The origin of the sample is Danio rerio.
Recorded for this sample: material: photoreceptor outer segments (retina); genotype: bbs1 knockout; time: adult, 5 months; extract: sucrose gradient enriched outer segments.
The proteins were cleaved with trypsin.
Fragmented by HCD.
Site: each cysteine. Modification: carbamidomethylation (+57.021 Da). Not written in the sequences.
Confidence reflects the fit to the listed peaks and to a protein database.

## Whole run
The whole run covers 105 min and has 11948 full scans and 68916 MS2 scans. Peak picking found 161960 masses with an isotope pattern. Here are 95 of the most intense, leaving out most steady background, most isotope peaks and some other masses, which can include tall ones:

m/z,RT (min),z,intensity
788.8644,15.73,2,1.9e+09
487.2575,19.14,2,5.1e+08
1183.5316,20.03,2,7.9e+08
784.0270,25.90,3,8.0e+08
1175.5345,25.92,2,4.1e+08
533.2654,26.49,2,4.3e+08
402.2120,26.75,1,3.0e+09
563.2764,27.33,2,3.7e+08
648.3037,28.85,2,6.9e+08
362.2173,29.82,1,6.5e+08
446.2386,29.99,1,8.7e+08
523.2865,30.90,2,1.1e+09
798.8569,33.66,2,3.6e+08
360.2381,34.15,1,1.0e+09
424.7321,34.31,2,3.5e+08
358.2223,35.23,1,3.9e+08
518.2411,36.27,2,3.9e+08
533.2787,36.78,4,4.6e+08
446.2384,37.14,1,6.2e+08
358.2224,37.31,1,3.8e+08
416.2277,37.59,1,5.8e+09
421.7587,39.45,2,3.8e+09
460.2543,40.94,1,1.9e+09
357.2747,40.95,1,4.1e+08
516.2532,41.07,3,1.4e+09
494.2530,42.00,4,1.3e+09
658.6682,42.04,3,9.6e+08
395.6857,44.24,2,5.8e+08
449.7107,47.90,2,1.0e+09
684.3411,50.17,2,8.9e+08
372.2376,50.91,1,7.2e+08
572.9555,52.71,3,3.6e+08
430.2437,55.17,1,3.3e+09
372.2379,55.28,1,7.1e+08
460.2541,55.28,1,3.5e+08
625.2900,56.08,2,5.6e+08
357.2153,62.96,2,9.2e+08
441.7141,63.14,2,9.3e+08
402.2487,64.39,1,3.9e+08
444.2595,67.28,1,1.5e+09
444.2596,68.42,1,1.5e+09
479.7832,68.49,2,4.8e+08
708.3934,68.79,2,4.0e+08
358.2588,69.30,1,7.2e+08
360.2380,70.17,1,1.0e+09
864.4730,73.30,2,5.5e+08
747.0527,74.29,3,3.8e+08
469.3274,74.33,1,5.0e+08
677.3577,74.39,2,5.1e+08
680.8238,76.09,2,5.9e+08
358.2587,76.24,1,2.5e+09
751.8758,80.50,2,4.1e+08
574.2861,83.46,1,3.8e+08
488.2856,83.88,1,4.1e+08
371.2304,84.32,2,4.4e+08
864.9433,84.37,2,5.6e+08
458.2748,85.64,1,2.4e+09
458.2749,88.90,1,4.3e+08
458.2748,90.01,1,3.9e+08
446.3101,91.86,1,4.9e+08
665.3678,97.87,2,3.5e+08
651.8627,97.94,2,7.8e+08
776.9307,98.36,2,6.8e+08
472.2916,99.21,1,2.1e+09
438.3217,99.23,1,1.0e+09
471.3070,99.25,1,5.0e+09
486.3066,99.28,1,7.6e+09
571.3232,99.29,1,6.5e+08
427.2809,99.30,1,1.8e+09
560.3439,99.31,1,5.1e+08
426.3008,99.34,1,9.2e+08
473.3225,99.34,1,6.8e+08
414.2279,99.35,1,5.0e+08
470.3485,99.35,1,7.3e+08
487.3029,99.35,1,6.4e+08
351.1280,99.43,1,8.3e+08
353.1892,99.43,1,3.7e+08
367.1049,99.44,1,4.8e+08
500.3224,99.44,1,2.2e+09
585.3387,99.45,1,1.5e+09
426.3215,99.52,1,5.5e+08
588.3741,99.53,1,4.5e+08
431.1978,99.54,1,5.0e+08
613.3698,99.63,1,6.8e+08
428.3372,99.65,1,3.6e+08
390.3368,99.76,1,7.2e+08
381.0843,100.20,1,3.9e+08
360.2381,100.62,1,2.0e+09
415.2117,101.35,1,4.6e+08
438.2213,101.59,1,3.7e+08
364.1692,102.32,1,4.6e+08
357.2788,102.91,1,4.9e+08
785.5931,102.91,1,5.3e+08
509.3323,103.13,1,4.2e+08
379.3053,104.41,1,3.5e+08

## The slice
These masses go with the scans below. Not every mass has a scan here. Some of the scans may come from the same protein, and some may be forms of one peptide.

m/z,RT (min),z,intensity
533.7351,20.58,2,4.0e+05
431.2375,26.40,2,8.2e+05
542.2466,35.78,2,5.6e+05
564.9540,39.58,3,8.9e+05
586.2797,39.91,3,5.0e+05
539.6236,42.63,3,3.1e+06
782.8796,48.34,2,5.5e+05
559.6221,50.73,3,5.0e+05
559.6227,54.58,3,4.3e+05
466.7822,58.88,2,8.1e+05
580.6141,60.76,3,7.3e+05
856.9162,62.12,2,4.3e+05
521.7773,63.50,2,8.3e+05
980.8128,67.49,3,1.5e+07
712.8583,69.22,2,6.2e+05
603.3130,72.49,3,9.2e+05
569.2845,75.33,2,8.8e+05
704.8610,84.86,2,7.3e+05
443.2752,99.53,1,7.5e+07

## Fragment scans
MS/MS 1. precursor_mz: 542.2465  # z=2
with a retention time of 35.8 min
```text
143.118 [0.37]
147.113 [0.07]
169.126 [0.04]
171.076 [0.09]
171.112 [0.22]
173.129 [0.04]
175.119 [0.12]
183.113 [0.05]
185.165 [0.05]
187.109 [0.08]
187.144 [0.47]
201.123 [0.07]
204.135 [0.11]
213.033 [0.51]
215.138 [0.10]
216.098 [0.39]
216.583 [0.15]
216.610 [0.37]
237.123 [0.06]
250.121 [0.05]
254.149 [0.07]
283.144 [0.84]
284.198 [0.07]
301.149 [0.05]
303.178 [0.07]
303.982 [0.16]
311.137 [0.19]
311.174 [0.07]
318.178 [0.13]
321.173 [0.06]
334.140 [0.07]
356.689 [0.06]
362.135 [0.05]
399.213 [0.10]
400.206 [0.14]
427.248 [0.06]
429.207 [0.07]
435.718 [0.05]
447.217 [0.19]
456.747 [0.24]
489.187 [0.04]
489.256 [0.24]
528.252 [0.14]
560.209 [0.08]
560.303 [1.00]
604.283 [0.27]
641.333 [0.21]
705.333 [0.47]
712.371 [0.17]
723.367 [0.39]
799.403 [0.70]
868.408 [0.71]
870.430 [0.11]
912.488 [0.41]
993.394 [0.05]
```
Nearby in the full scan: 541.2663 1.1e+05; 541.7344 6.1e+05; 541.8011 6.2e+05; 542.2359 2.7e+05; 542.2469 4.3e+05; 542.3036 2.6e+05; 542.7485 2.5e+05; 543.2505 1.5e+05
Fragment ions: 175.119 -> y1+; 303.178 -> y2+; 489.256 -> y3+; 604.283 -> y4+; 705.333 -> y5+; 216.098 -> b2+; 362.135 -> b3-NH3+
Best hit: TNYTDWQR (prob. 99%)

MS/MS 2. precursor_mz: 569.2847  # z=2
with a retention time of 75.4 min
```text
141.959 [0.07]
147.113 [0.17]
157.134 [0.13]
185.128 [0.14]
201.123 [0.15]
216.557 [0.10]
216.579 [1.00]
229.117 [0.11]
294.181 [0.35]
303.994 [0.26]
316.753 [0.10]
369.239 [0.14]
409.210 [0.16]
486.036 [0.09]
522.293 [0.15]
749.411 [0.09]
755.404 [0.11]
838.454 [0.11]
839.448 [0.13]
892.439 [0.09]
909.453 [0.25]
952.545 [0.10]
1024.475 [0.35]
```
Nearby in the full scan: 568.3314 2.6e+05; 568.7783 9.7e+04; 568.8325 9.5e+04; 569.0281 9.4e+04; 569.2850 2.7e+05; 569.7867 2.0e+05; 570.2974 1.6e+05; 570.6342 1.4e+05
Fragment ions: 147.113 -> y1+; 294.181 -> y2+; 409.210 -> y3+; 522.293 -> y4+; 749.411 -> y6+; 909.453 -> y7+; 1024.475 -> y8+; 229.117 -> b2+; 892.439 -> y7-NH3+; 201.123 -> a2+
Best hit: IDCNLLDFK (prob. 99%)

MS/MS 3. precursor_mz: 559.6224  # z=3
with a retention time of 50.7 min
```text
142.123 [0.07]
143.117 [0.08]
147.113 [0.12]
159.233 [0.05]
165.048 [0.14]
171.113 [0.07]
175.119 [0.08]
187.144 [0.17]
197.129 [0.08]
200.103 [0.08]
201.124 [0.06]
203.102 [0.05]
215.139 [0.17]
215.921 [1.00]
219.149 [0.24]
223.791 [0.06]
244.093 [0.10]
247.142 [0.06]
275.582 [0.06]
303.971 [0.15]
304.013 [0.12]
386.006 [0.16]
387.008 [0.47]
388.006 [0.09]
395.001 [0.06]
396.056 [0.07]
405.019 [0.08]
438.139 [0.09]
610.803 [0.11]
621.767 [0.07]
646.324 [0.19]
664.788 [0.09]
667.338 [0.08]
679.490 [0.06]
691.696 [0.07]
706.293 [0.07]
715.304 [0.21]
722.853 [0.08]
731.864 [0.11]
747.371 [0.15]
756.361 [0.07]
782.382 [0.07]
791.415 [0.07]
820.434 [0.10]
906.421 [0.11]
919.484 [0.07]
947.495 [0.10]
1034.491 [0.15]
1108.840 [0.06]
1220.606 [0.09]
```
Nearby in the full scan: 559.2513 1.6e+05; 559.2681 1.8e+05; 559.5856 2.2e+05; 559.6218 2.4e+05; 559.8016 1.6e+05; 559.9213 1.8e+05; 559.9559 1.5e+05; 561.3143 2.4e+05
Fragment ions: 147.113 -> y1+; 791.415 -> y6+; 906.421 -> y7+; 1034.491 -> y8+; 1220.606 -> y10+; 610.803 -> y10++; 667.338 -> y11++; 731.864 -> y12++; 782.382 -> y13++; 215.139 -> b2+; 722.853 -> y12-H2O++; 197.129 -> b2-H2O+; 187.144 -> a2+
Best hit: LTELSVQDEEVMRK (prob. 99%)

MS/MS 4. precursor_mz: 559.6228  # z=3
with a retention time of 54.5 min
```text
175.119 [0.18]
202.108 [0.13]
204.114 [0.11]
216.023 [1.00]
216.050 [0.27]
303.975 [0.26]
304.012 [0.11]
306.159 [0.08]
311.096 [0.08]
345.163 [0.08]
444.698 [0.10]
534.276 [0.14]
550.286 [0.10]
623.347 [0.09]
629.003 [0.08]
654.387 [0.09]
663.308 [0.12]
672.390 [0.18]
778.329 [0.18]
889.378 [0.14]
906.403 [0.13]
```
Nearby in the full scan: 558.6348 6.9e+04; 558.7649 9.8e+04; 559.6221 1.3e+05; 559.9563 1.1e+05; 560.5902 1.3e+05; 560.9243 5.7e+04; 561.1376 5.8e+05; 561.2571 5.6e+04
Fragment ions: 175.119 -> y1+; 306.159 -> y2+; 534.276 -> y4+; 663.308 -> y5+; 778.329 -> y6+; 906.403 -> y7+; 672.390 -> b6+; 889.378 -> y7-NH3+; 444.698 -> y7-H2O++; 654.387 -> b6-H2O+
Best hit: KLTELSVQDEEVMR (prob. 99%)

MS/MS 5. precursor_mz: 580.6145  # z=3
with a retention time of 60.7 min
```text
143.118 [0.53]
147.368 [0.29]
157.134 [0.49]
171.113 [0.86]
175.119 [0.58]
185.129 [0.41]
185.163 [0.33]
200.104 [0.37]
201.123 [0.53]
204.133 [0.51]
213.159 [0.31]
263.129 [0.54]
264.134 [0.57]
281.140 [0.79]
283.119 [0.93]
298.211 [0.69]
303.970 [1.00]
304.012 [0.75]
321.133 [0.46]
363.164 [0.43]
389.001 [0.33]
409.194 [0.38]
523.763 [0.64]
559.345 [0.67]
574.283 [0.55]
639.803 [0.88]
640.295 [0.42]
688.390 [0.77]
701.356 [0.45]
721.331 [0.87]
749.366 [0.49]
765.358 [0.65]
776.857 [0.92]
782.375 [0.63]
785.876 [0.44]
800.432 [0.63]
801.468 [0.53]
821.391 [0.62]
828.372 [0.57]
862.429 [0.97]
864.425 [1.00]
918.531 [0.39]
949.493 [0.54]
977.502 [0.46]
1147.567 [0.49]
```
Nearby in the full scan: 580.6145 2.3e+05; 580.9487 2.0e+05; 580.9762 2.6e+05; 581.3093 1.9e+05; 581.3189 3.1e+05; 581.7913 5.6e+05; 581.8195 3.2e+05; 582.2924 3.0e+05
Fragment ions: 862.429 -> y7+; 1147.567 -> y10+; 574.283 -> y10++; 639.803 -> y11++; 721.331 -> y12++; 171.113 -> b2+; 776.857 -> y13-NH3++; 143.118 -> a2+; 363.164 -> int. AQY
Best hit: VAQYMADVLEDSRDK (prob. 70%) / something unlisted (prob. 30%)
Another precursor seems to contribute: ALIVDQLSM(ox)R (2+, m/z 581.32): 175.119 -> y1+; 185.129 -> b2+; 298.211 -> b3+; 765.358 -> y6+; 864.425 -> y7+; 977.502 -> y8+

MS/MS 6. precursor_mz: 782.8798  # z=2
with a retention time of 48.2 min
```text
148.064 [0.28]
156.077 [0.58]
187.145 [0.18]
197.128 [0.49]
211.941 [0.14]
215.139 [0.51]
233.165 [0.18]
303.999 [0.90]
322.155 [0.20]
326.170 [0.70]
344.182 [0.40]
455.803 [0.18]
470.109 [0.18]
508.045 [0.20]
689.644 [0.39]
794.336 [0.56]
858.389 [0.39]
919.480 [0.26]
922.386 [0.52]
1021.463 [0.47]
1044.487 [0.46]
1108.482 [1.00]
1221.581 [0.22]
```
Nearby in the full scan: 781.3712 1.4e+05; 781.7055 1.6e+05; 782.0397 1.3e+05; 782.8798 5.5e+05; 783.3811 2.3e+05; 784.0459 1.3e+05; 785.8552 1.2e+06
Against scan 3, the neutral mass is about 112.10 Da lighter. Recurring here: scan 3's b2+. Shifted by that mass: that scan's y7+ to 794.336 (y6+ here), y8+ to 922.386 (y7+ here).
Fragment ions: 322.155 -> y2+; 794.336 -> y6+; 922.386 -> y7+; 1021.463 -> y8+; 1221.581 -> y10+; 215.139 -> b2+; 344.182 -> b3+; 197.128 -> b2-H2O+; 326.170 -> b3-H2O+; 187.145 -> a2+
Best hit: LTELSVQDEEVM(ox)R (prob. 99%)

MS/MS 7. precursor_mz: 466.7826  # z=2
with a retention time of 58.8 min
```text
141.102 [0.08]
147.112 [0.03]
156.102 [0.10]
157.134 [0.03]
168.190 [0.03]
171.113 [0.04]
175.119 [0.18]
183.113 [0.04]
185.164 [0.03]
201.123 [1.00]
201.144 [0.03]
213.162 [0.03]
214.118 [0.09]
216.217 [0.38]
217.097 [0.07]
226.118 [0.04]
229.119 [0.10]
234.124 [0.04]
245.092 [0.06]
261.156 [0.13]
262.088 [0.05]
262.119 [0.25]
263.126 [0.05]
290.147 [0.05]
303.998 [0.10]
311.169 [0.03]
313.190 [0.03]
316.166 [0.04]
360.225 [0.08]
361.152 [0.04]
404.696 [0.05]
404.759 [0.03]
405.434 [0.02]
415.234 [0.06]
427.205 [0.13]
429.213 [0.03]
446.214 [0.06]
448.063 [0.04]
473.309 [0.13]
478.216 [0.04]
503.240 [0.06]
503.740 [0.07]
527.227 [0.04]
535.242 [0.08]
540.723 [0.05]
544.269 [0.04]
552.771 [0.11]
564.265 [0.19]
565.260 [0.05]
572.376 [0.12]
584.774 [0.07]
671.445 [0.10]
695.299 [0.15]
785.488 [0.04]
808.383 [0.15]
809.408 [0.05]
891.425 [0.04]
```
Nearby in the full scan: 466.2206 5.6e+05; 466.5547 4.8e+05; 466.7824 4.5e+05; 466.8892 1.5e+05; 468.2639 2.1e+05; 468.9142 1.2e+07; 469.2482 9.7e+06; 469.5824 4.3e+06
Fragment ions: 147.112 -> y1+; 261.156 -> y2+; 360.225 -> y3+; 473.309 -> y4+; 572.376 -> y5+; 671.445 -> y6+; 785.488 -> y7+; 262.119 -> b2+; 245.092 -> b2-NH3+; 234.124 -> a2+
Best hit: FNVVLVNK (prob. 99%)

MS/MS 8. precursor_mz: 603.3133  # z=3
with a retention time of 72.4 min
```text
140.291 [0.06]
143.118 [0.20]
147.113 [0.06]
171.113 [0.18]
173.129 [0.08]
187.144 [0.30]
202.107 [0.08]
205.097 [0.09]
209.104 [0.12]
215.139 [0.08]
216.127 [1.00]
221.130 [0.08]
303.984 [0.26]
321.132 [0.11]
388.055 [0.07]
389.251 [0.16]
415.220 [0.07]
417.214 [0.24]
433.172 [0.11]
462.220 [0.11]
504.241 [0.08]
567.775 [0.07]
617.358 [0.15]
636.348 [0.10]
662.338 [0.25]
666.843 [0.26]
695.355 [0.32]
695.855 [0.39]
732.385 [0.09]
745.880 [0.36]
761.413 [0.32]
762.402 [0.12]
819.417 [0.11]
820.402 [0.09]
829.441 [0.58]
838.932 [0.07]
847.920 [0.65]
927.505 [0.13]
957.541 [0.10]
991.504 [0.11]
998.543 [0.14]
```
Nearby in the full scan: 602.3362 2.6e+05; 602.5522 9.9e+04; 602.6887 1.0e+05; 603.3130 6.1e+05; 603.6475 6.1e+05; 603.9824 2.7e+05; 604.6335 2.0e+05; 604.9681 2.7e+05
Fragment ions: 389.251 -> y3+; 617.358 -> y5+; 732.385 -> y6+; 829.441 -> y7+; 415.220 -> y7++; 957.541 -> y8+; 666.843 -> y11++; 695.355 -> y12++; 745.880 -> y13++; 819.417 -> y14++; 847.920 -> y15++; 171.113 -> b2+; 838.932 -> y15-H2O++; 143.118 -> a2+; 187.144 -> int. TL-CO; 205.097 -> int. GF; 215.139 -> int. TL; 433.172 -> int. GPYD; 695.855 -> y12++ 13C
Best hit: IGFTGPYDKPDLDTLR (prob. 99%)

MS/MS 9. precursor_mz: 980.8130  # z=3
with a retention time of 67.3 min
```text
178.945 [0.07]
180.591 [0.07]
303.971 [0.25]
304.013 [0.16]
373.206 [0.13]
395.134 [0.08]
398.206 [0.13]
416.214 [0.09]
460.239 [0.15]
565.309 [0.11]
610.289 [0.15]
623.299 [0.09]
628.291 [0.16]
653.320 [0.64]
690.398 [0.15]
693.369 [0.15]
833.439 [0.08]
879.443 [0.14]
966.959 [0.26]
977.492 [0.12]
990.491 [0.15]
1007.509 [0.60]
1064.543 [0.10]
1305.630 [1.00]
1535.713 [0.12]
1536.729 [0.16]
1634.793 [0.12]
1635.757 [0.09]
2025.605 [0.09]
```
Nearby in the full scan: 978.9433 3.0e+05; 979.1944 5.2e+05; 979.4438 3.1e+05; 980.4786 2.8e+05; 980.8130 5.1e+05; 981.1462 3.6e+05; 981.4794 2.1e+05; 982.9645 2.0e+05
Fragment ions: no assignments
Best hit: unassigned

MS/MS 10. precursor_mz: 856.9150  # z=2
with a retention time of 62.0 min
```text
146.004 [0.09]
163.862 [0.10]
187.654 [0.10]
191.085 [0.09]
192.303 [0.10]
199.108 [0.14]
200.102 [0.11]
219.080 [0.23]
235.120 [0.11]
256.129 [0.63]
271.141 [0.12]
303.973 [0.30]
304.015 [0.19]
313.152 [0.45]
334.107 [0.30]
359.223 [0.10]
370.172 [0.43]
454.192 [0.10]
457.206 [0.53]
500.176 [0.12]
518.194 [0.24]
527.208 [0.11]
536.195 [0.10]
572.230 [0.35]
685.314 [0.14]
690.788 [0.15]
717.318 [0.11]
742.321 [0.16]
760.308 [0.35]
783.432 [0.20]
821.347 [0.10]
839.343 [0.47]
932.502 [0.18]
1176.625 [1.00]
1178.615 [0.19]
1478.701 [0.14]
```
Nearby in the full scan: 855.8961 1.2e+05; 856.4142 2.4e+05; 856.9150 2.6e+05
Fragment ions: 932.502 -> y9+; 1176.625 -> y11+; 219.080 -> b2+; 334.107 -> b3+; 518.194 -> b5-H2O+; 191.085 -> a2+
Best hit: M(ox)ADTTPFGTQADVTLK with an M+1 precursor (prob. 85%) / something unlisted (prob. 15%)

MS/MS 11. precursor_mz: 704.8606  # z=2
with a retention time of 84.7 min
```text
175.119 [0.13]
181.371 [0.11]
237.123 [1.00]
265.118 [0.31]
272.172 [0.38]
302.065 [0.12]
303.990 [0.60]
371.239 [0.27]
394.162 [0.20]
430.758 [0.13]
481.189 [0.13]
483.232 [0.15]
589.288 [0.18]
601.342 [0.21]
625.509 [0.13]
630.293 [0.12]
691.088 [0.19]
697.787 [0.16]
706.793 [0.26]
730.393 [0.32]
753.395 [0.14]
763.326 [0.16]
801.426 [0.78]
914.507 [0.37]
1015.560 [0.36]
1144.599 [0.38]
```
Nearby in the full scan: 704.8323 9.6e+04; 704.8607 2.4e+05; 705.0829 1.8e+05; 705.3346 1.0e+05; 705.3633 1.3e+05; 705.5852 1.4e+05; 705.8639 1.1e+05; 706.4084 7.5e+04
Fragment ions: 175.119 -> y1+; 272.172 -> y2+; 371.239 -> y3+; 601.342 -> y5+; 730.393 -> y6+; 801.426 -> y7+; 914.507 -> y8+; 1015.560 -> y9+; 1144.599 -> y10+; 265.118 -> b2+; 394.162 -> b3+; 237.123 -> a2+
Best hit: TYETLAEMVVPR (prob. 99%)

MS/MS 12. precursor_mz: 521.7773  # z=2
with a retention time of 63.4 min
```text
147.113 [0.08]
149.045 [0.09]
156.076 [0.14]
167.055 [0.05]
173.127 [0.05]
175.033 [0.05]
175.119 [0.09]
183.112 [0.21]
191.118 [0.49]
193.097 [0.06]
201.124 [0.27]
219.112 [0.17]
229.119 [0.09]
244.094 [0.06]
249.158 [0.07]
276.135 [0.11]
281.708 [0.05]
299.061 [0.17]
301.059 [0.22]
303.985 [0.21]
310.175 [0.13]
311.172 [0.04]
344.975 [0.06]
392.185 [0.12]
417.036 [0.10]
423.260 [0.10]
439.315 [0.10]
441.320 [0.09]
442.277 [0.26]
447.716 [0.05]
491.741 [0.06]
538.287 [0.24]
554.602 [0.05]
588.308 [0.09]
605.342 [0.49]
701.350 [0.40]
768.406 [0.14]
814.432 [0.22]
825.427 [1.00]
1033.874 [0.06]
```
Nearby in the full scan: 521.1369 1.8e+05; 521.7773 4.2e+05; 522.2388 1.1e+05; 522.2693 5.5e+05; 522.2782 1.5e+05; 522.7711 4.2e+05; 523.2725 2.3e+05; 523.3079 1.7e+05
Fragment ions: 147.113 -> y1+; 310.175 -> y2+; 423.260 -> y3+; 538.287 -> y4+; 701.350 -> y5+; 814.432 -> y6+; 229.119 -> b2+; 201.124 -> a2+; 392.185 -> int. LYD
Best hit: EVLYDLYK (prob. 99%)

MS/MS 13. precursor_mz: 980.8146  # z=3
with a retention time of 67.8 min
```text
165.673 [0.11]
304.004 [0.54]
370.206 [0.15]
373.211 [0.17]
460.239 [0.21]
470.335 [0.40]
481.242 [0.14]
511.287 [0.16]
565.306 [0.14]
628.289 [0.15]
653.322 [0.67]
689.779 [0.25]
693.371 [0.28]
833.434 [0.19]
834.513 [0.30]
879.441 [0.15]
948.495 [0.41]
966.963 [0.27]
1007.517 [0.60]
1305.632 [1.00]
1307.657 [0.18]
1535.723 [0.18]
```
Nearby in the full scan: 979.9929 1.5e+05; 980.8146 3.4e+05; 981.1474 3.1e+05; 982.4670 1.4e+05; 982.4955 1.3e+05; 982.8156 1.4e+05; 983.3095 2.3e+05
Fragment ions: no assignments
Best hit: not identified

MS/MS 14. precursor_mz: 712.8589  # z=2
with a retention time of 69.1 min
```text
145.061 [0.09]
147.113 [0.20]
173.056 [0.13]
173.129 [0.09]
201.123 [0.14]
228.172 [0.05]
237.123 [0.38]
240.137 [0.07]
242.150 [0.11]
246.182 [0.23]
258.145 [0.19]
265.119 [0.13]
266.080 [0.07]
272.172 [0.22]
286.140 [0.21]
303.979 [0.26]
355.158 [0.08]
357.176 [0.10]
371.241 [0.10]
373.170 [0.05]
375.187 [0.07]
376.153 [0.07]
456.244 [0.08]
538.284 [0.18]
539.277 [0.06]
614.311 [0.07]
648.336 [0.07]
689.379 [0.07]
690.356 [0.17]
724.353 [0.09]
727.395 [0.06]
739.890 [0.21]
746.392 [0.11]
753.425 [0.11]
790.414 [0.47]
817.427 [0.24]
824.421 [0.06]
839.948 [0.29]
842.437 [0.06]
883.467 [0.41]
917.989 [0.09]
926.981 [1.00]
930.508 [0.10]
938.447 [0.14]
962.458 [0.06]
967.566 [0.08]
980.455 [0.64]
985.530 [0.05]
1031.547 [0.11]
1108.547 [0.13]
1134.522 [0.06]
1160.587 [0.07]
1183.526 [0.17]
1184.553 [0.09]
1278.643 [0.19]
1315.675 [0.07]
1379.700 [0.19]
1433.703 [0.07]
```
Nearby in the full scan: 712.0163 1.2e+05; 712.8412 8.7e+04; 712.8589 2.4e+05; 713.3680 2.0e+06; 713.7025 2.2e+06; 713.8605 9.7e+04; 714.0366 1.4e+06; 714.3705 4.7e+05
Against scan 11, the neutral mass is about 16.00 Da heavier. Shared peaks include that scan's b2+, y2+ and y3+. Shifted by that mass: scan 11's y6+ to 746.392, y7+ to 817.427, y8+ to 930.508, y9+ to 1031.547, y10+ to 1160.587.
Fragment ions: 272.172 -> y2+; 371.241 -> y3+; 746.392 -> y6+; 817.427 -> y7+; 930.508 -> y8+; 1031.547 -> y9+; 1160.587 -> y10+; 265.119 -> b2+; 753.425 -> y7-CH4SO+; 376.153 -> b3-H2O+; 237.123 -> a2+
Best hit: TYETLAEM(ox)VVPR (prob. 98%)
Another precursor seems to contribute: DGLSSVTVTGLKPETDYEVK (3+, m/z 713.37): 147.113 -> y1+; 173.056 -> b2+; 246.182 -> y2+; 286.140 -> b3+; 373.170 -> b4+; 538.284 -> y4+; 980.455 -> y8+; 1108.547 -> y9+; 1379.700 -> y12+

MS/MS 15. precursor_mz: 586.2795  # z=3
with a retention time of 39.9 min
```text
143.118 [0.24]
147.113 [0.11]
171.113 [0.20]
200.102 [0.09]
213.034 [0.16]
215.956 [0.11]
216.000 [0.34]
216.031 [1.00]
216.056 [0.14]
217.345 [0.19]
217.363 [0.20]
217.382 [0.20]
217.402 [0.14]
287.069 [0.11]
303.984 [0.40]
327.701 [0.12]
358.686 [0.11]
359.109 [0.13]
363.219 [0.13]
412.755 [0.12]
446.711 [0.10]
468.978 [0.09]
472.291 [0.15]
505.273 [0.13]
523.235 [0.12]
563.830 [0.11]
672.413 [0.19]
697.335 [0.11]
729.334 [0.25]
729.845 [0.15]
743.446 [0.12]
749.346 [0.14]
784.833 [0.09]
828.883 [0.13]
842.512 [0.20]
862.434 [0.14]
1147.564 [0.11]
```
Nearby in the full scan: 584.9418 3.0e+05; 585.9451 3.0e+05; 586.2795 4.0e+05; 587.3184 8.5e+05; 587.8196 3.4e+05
Fragment ions: 147.113 -> y1+; 505.273 -> y4+; 749.346 -> y6+; 862.434 -> y7+; 1147.564 -> y10+; 729.334 -> y12++; 828.883 -> y14++; 171.113 -> b2+; 697.335 -> y12-CH4SO++; 143.118 -> a2+
Best hit: VAQYM(ox)ADVLEDSRDK with an M+1 precursor (prob. 99%)

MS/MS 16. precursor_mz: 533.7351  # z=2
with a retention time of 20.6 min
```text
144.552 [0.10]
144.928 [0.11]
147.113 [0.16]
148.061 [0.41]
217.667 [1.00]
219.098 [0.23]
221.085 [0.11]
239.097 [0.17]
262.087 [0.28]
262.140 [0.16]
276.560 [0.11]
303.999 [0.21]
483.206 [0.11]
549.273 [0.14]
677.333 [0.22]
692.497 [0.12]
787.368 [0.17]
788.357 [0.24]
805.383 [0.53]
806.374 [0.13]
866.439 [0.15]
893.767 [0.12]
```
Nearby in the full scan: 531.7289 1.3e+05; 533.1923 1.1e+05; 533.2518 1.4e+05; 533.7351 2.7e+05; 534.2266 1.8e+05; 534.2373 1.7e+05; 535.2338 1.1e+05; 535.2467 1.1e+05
Fragment ions: 147.113 -> y1+; 262.140 -> y2+; 549.273 -> y4+; 677.333 -> y5+; 805.383 -> y6+; 483.206 -> y7++; 262.087 -> b2+; 787.368 -> y6-H2O+; 788.357 -> y6-NH3+
Best hit: TCQQTWDK (prob. 99%)

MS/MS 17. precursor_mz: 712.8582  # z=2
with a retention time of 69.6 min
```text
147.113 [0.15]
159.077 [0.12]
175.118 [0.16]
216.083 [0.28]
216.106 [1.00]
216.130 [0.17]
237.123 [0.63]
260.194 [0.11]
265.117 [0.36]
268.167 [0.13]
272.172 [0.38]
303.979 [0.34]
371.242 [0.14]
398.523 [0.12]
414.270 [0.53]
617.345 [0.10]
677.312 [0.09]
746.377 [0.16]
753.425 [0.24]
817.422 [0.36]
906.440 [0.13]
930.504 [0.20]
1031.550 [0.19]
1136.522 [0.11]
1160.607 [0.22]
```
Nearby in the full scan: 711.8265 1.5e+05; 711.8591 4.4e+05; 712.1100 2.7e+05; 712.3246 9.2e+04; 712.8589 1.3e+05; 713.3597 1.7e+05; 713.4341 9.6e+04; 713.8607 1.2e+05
The same precursor as scan 14. Recurring here: that scan's b2+, y2+, y3+, y6+, y7+, y8+, y9+ and y10+.
Fragment ions: 175.118 -> y1+; 272.172 -> y2+; 371.242 -> y3+; 617.345 -> y5+; 746.377 -> y6+; 817.422 -> y7+; 930.504 -> y8+; 1031.550 -> y9+; 1160.607 -> y10+; 265.117 -> b2+; 753.425 -> y7-CH4SO+; 237.123 -> a2+
Best hit: TYETLAEM(ox)VVPR (prob. 99%)

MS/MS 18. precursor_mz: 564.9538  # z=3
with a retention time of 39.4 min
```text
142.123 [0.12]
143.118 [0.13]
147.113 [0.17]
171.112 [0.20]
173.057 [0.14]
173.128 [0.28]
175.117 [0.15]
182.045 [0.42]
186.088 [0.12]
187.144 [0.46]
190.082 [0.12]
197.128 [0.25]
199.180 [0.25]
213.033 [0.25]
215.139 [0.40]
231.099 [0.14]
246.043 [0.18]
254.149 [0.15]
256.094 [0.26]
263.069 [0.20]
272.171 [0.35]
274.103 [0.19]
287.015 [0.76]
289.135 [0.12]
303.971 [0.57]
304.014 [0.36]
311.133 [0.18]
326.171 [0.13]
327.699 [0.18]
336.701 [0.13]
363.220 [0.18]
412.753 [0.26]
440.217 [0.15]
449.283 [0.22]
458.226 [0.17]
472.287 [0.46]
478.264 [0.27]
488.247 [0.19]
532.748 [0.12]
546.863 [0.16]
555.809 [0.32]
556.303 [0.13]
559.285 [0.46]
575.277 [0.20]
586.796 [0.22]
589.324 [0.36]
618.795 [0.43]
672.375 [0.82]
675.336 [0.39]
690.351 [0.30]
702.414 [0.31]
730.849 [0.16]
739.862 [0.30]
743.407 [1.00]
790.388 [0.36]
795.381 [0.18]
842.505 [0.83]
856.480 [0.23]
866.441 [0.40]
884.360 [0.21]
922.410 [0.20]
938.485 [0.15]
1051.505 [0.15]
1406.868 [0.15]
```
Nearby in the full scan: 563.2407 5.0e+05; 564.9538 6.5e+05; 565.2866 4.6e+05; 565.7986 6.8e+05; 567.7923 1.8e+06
Against scan 3, the neutral mass is about 15.99 Da heavier. The peaks in common include scan 3's b2+ and y1+. Moved by the same mass, divided by the ion's charge: scan 3's y10++ to 618.795, y11++ to 675.336, y12++ to 739.862, y13++ to 790.388.
Fragment ions: 147.113 -> y1+; 575.277 -> y9++; 618.795 -> y10++; 675.336 -> y11++; 739.862 -> y12++; 790.388 -> y13++; 215.139 -> b2+; 586.796 -> y10-CH4SO++; 730.849 -> y12-H2O++; 197.128 -> b2-H2O+; 326.171 -> b3-H2O+; 187.144 -> a2+; 559.285 -> parent-NH3+++
Best hit: LTELSVQDEEVM(ox)RK (prob. 90%)
Another precursor seems to contribute: DGTIAIASEPR (2+, m/z 565.30): 173.057 -> b2+; 175.117 -> y1+; 272.171 -> y2+; 274.103 -> b3+; 458.226 -> b5+; 488.247 -> y4+; 743.407 -> y7+

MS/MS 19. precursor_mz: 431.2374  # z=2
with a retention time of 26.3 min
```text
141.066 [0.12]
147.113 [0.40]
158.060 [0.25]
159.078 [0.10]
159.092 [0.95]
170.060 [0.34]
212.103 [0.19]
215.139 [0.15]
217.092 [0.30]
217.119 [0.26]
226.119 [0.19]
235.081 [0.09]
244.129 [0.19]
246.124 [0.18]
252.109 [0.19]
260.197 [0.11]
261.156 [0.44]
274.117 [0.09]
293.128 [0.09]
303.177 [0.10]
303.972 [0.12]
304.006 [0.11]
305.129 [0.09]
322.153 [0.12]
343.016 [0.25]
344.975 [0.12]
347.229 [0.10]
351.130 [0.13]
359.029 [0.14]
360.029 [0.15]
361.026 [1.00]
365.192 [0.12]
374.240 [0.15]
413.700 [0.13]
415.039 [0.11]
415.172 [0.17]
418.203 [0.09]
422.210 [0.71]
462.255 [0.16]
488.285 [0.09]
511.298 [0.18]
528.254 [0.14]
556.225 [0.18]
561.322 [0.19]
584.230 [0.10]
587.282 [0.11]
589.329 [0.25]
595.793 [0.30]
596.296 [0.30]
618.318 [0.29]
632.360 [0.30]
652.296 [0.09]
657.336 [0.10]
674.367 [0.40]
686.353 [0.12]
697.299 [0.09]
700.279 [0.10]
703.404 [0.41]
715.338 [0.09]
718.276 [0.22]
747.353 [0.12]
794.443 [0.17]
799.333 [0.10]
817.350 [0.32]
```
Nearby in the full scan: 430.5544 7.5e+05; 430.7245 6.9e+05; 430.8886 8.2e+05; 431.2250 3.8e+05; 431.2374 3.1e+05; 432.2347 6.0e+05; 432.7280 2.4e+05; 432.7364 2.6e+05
Fragment ions: 147.113 -> y1+; 260.197 -> y2+; 347.229 -> y3+; 462.255 -> y4+; 561.322 -> y5+; 632.360 -> y6+; 703.404 -> y7+; 159.078 -> b2+; 141.066 -> b2-H2O+; 212.103 -> b3-H2O+
Best hit: GTAAVDSLK (prob. 99%)
Another precursor seems to contribute: VGSDHGTYVINK (3+, m/z 430.55): 244.129 -> b3+; 261.156 -> y2+; 374.240 -> y3+; 794.443 -> y7+; 817.350 -> b8+

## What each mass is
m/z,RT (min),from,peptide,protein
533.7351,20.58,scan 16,TCQQTWDK,atp6v1c1a (or a close relative)
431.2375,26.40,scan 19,GTAAVDSLK,cbr1
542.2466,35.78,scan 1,TNYTDWQR,atp6v1c1a
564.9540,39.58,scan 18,LTELSVQDEEVM(ox)RK,timm10
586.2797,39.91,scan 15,VAQYM(ox)ADVLEDSRDK with an M+1 precursor,atp6v1c1a
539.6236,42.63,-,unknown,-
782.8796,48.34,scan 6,LTELSVQDEEVM(ox)R,timm10
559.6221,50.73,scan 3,LTELSVQDEEVMRK,timm10
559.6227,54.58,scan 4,KLTELSVQDEEVMR,timm10
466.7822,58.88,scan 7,FNVVLVNK,arylamine N-acetyltransferase (Q6DEG7)
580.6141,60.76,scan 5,VAQYMADVLEDSRDK (uncertain),"atp6v1c1a, if the peptide is right"
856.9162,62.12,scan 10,M(ox)ADTTPFGTQADVTLK with an M+1 precursor,cbr1
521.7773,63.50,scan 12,EVLYDLYK,atp6v1c1a
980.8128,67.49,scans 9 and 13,unknown,-
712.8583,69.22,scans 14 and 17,TYETLAEM(ox)VVPR,atp6v1c1a
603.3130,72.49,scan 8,IGFTGPYDKPDLDTLR,arylamine N-acetyltransferase (Q6DEG7)
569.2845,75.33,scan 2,IDCNLLDFK,atp6v1c1a
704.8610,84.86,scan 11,TYETLAEMVVPR,atp6v1c1a
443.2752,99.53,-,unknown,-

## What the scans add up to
- Scans 1, 2, 11, 12, 14, 15, 16 and 17: 6 peptides of V-type proton ATPase subunit C 1-A (atp6v1c1a, Q7T385). These scans cover residues 14-21, 72-86, 192-211, 333-340 and 375-383 of its 383 residues. 1 of the peptides could also come from a close relative. Scan 5 may belong here too.
- Scans 3, 4, 6 and 18: 3 peptides of Mitochondrial import inner membrane translocase subunit Tim10 (timm10, Q6DI06). These scans cover residues 68-82 of its 88 residues.
- Scans 7 and 8: 2 peptides of arylamine N-acetyltransferase (zgc:101040, Q6DEG7). These scans cover residues 10-25 and 271-278 of its 290 residues.
- Scans 10 and 19: 2 peptides of carbonyl reductase (NADPH) (cbr1, Q7SYD0). These scans cover residues 42-50 and 96-111 of its 276 residues.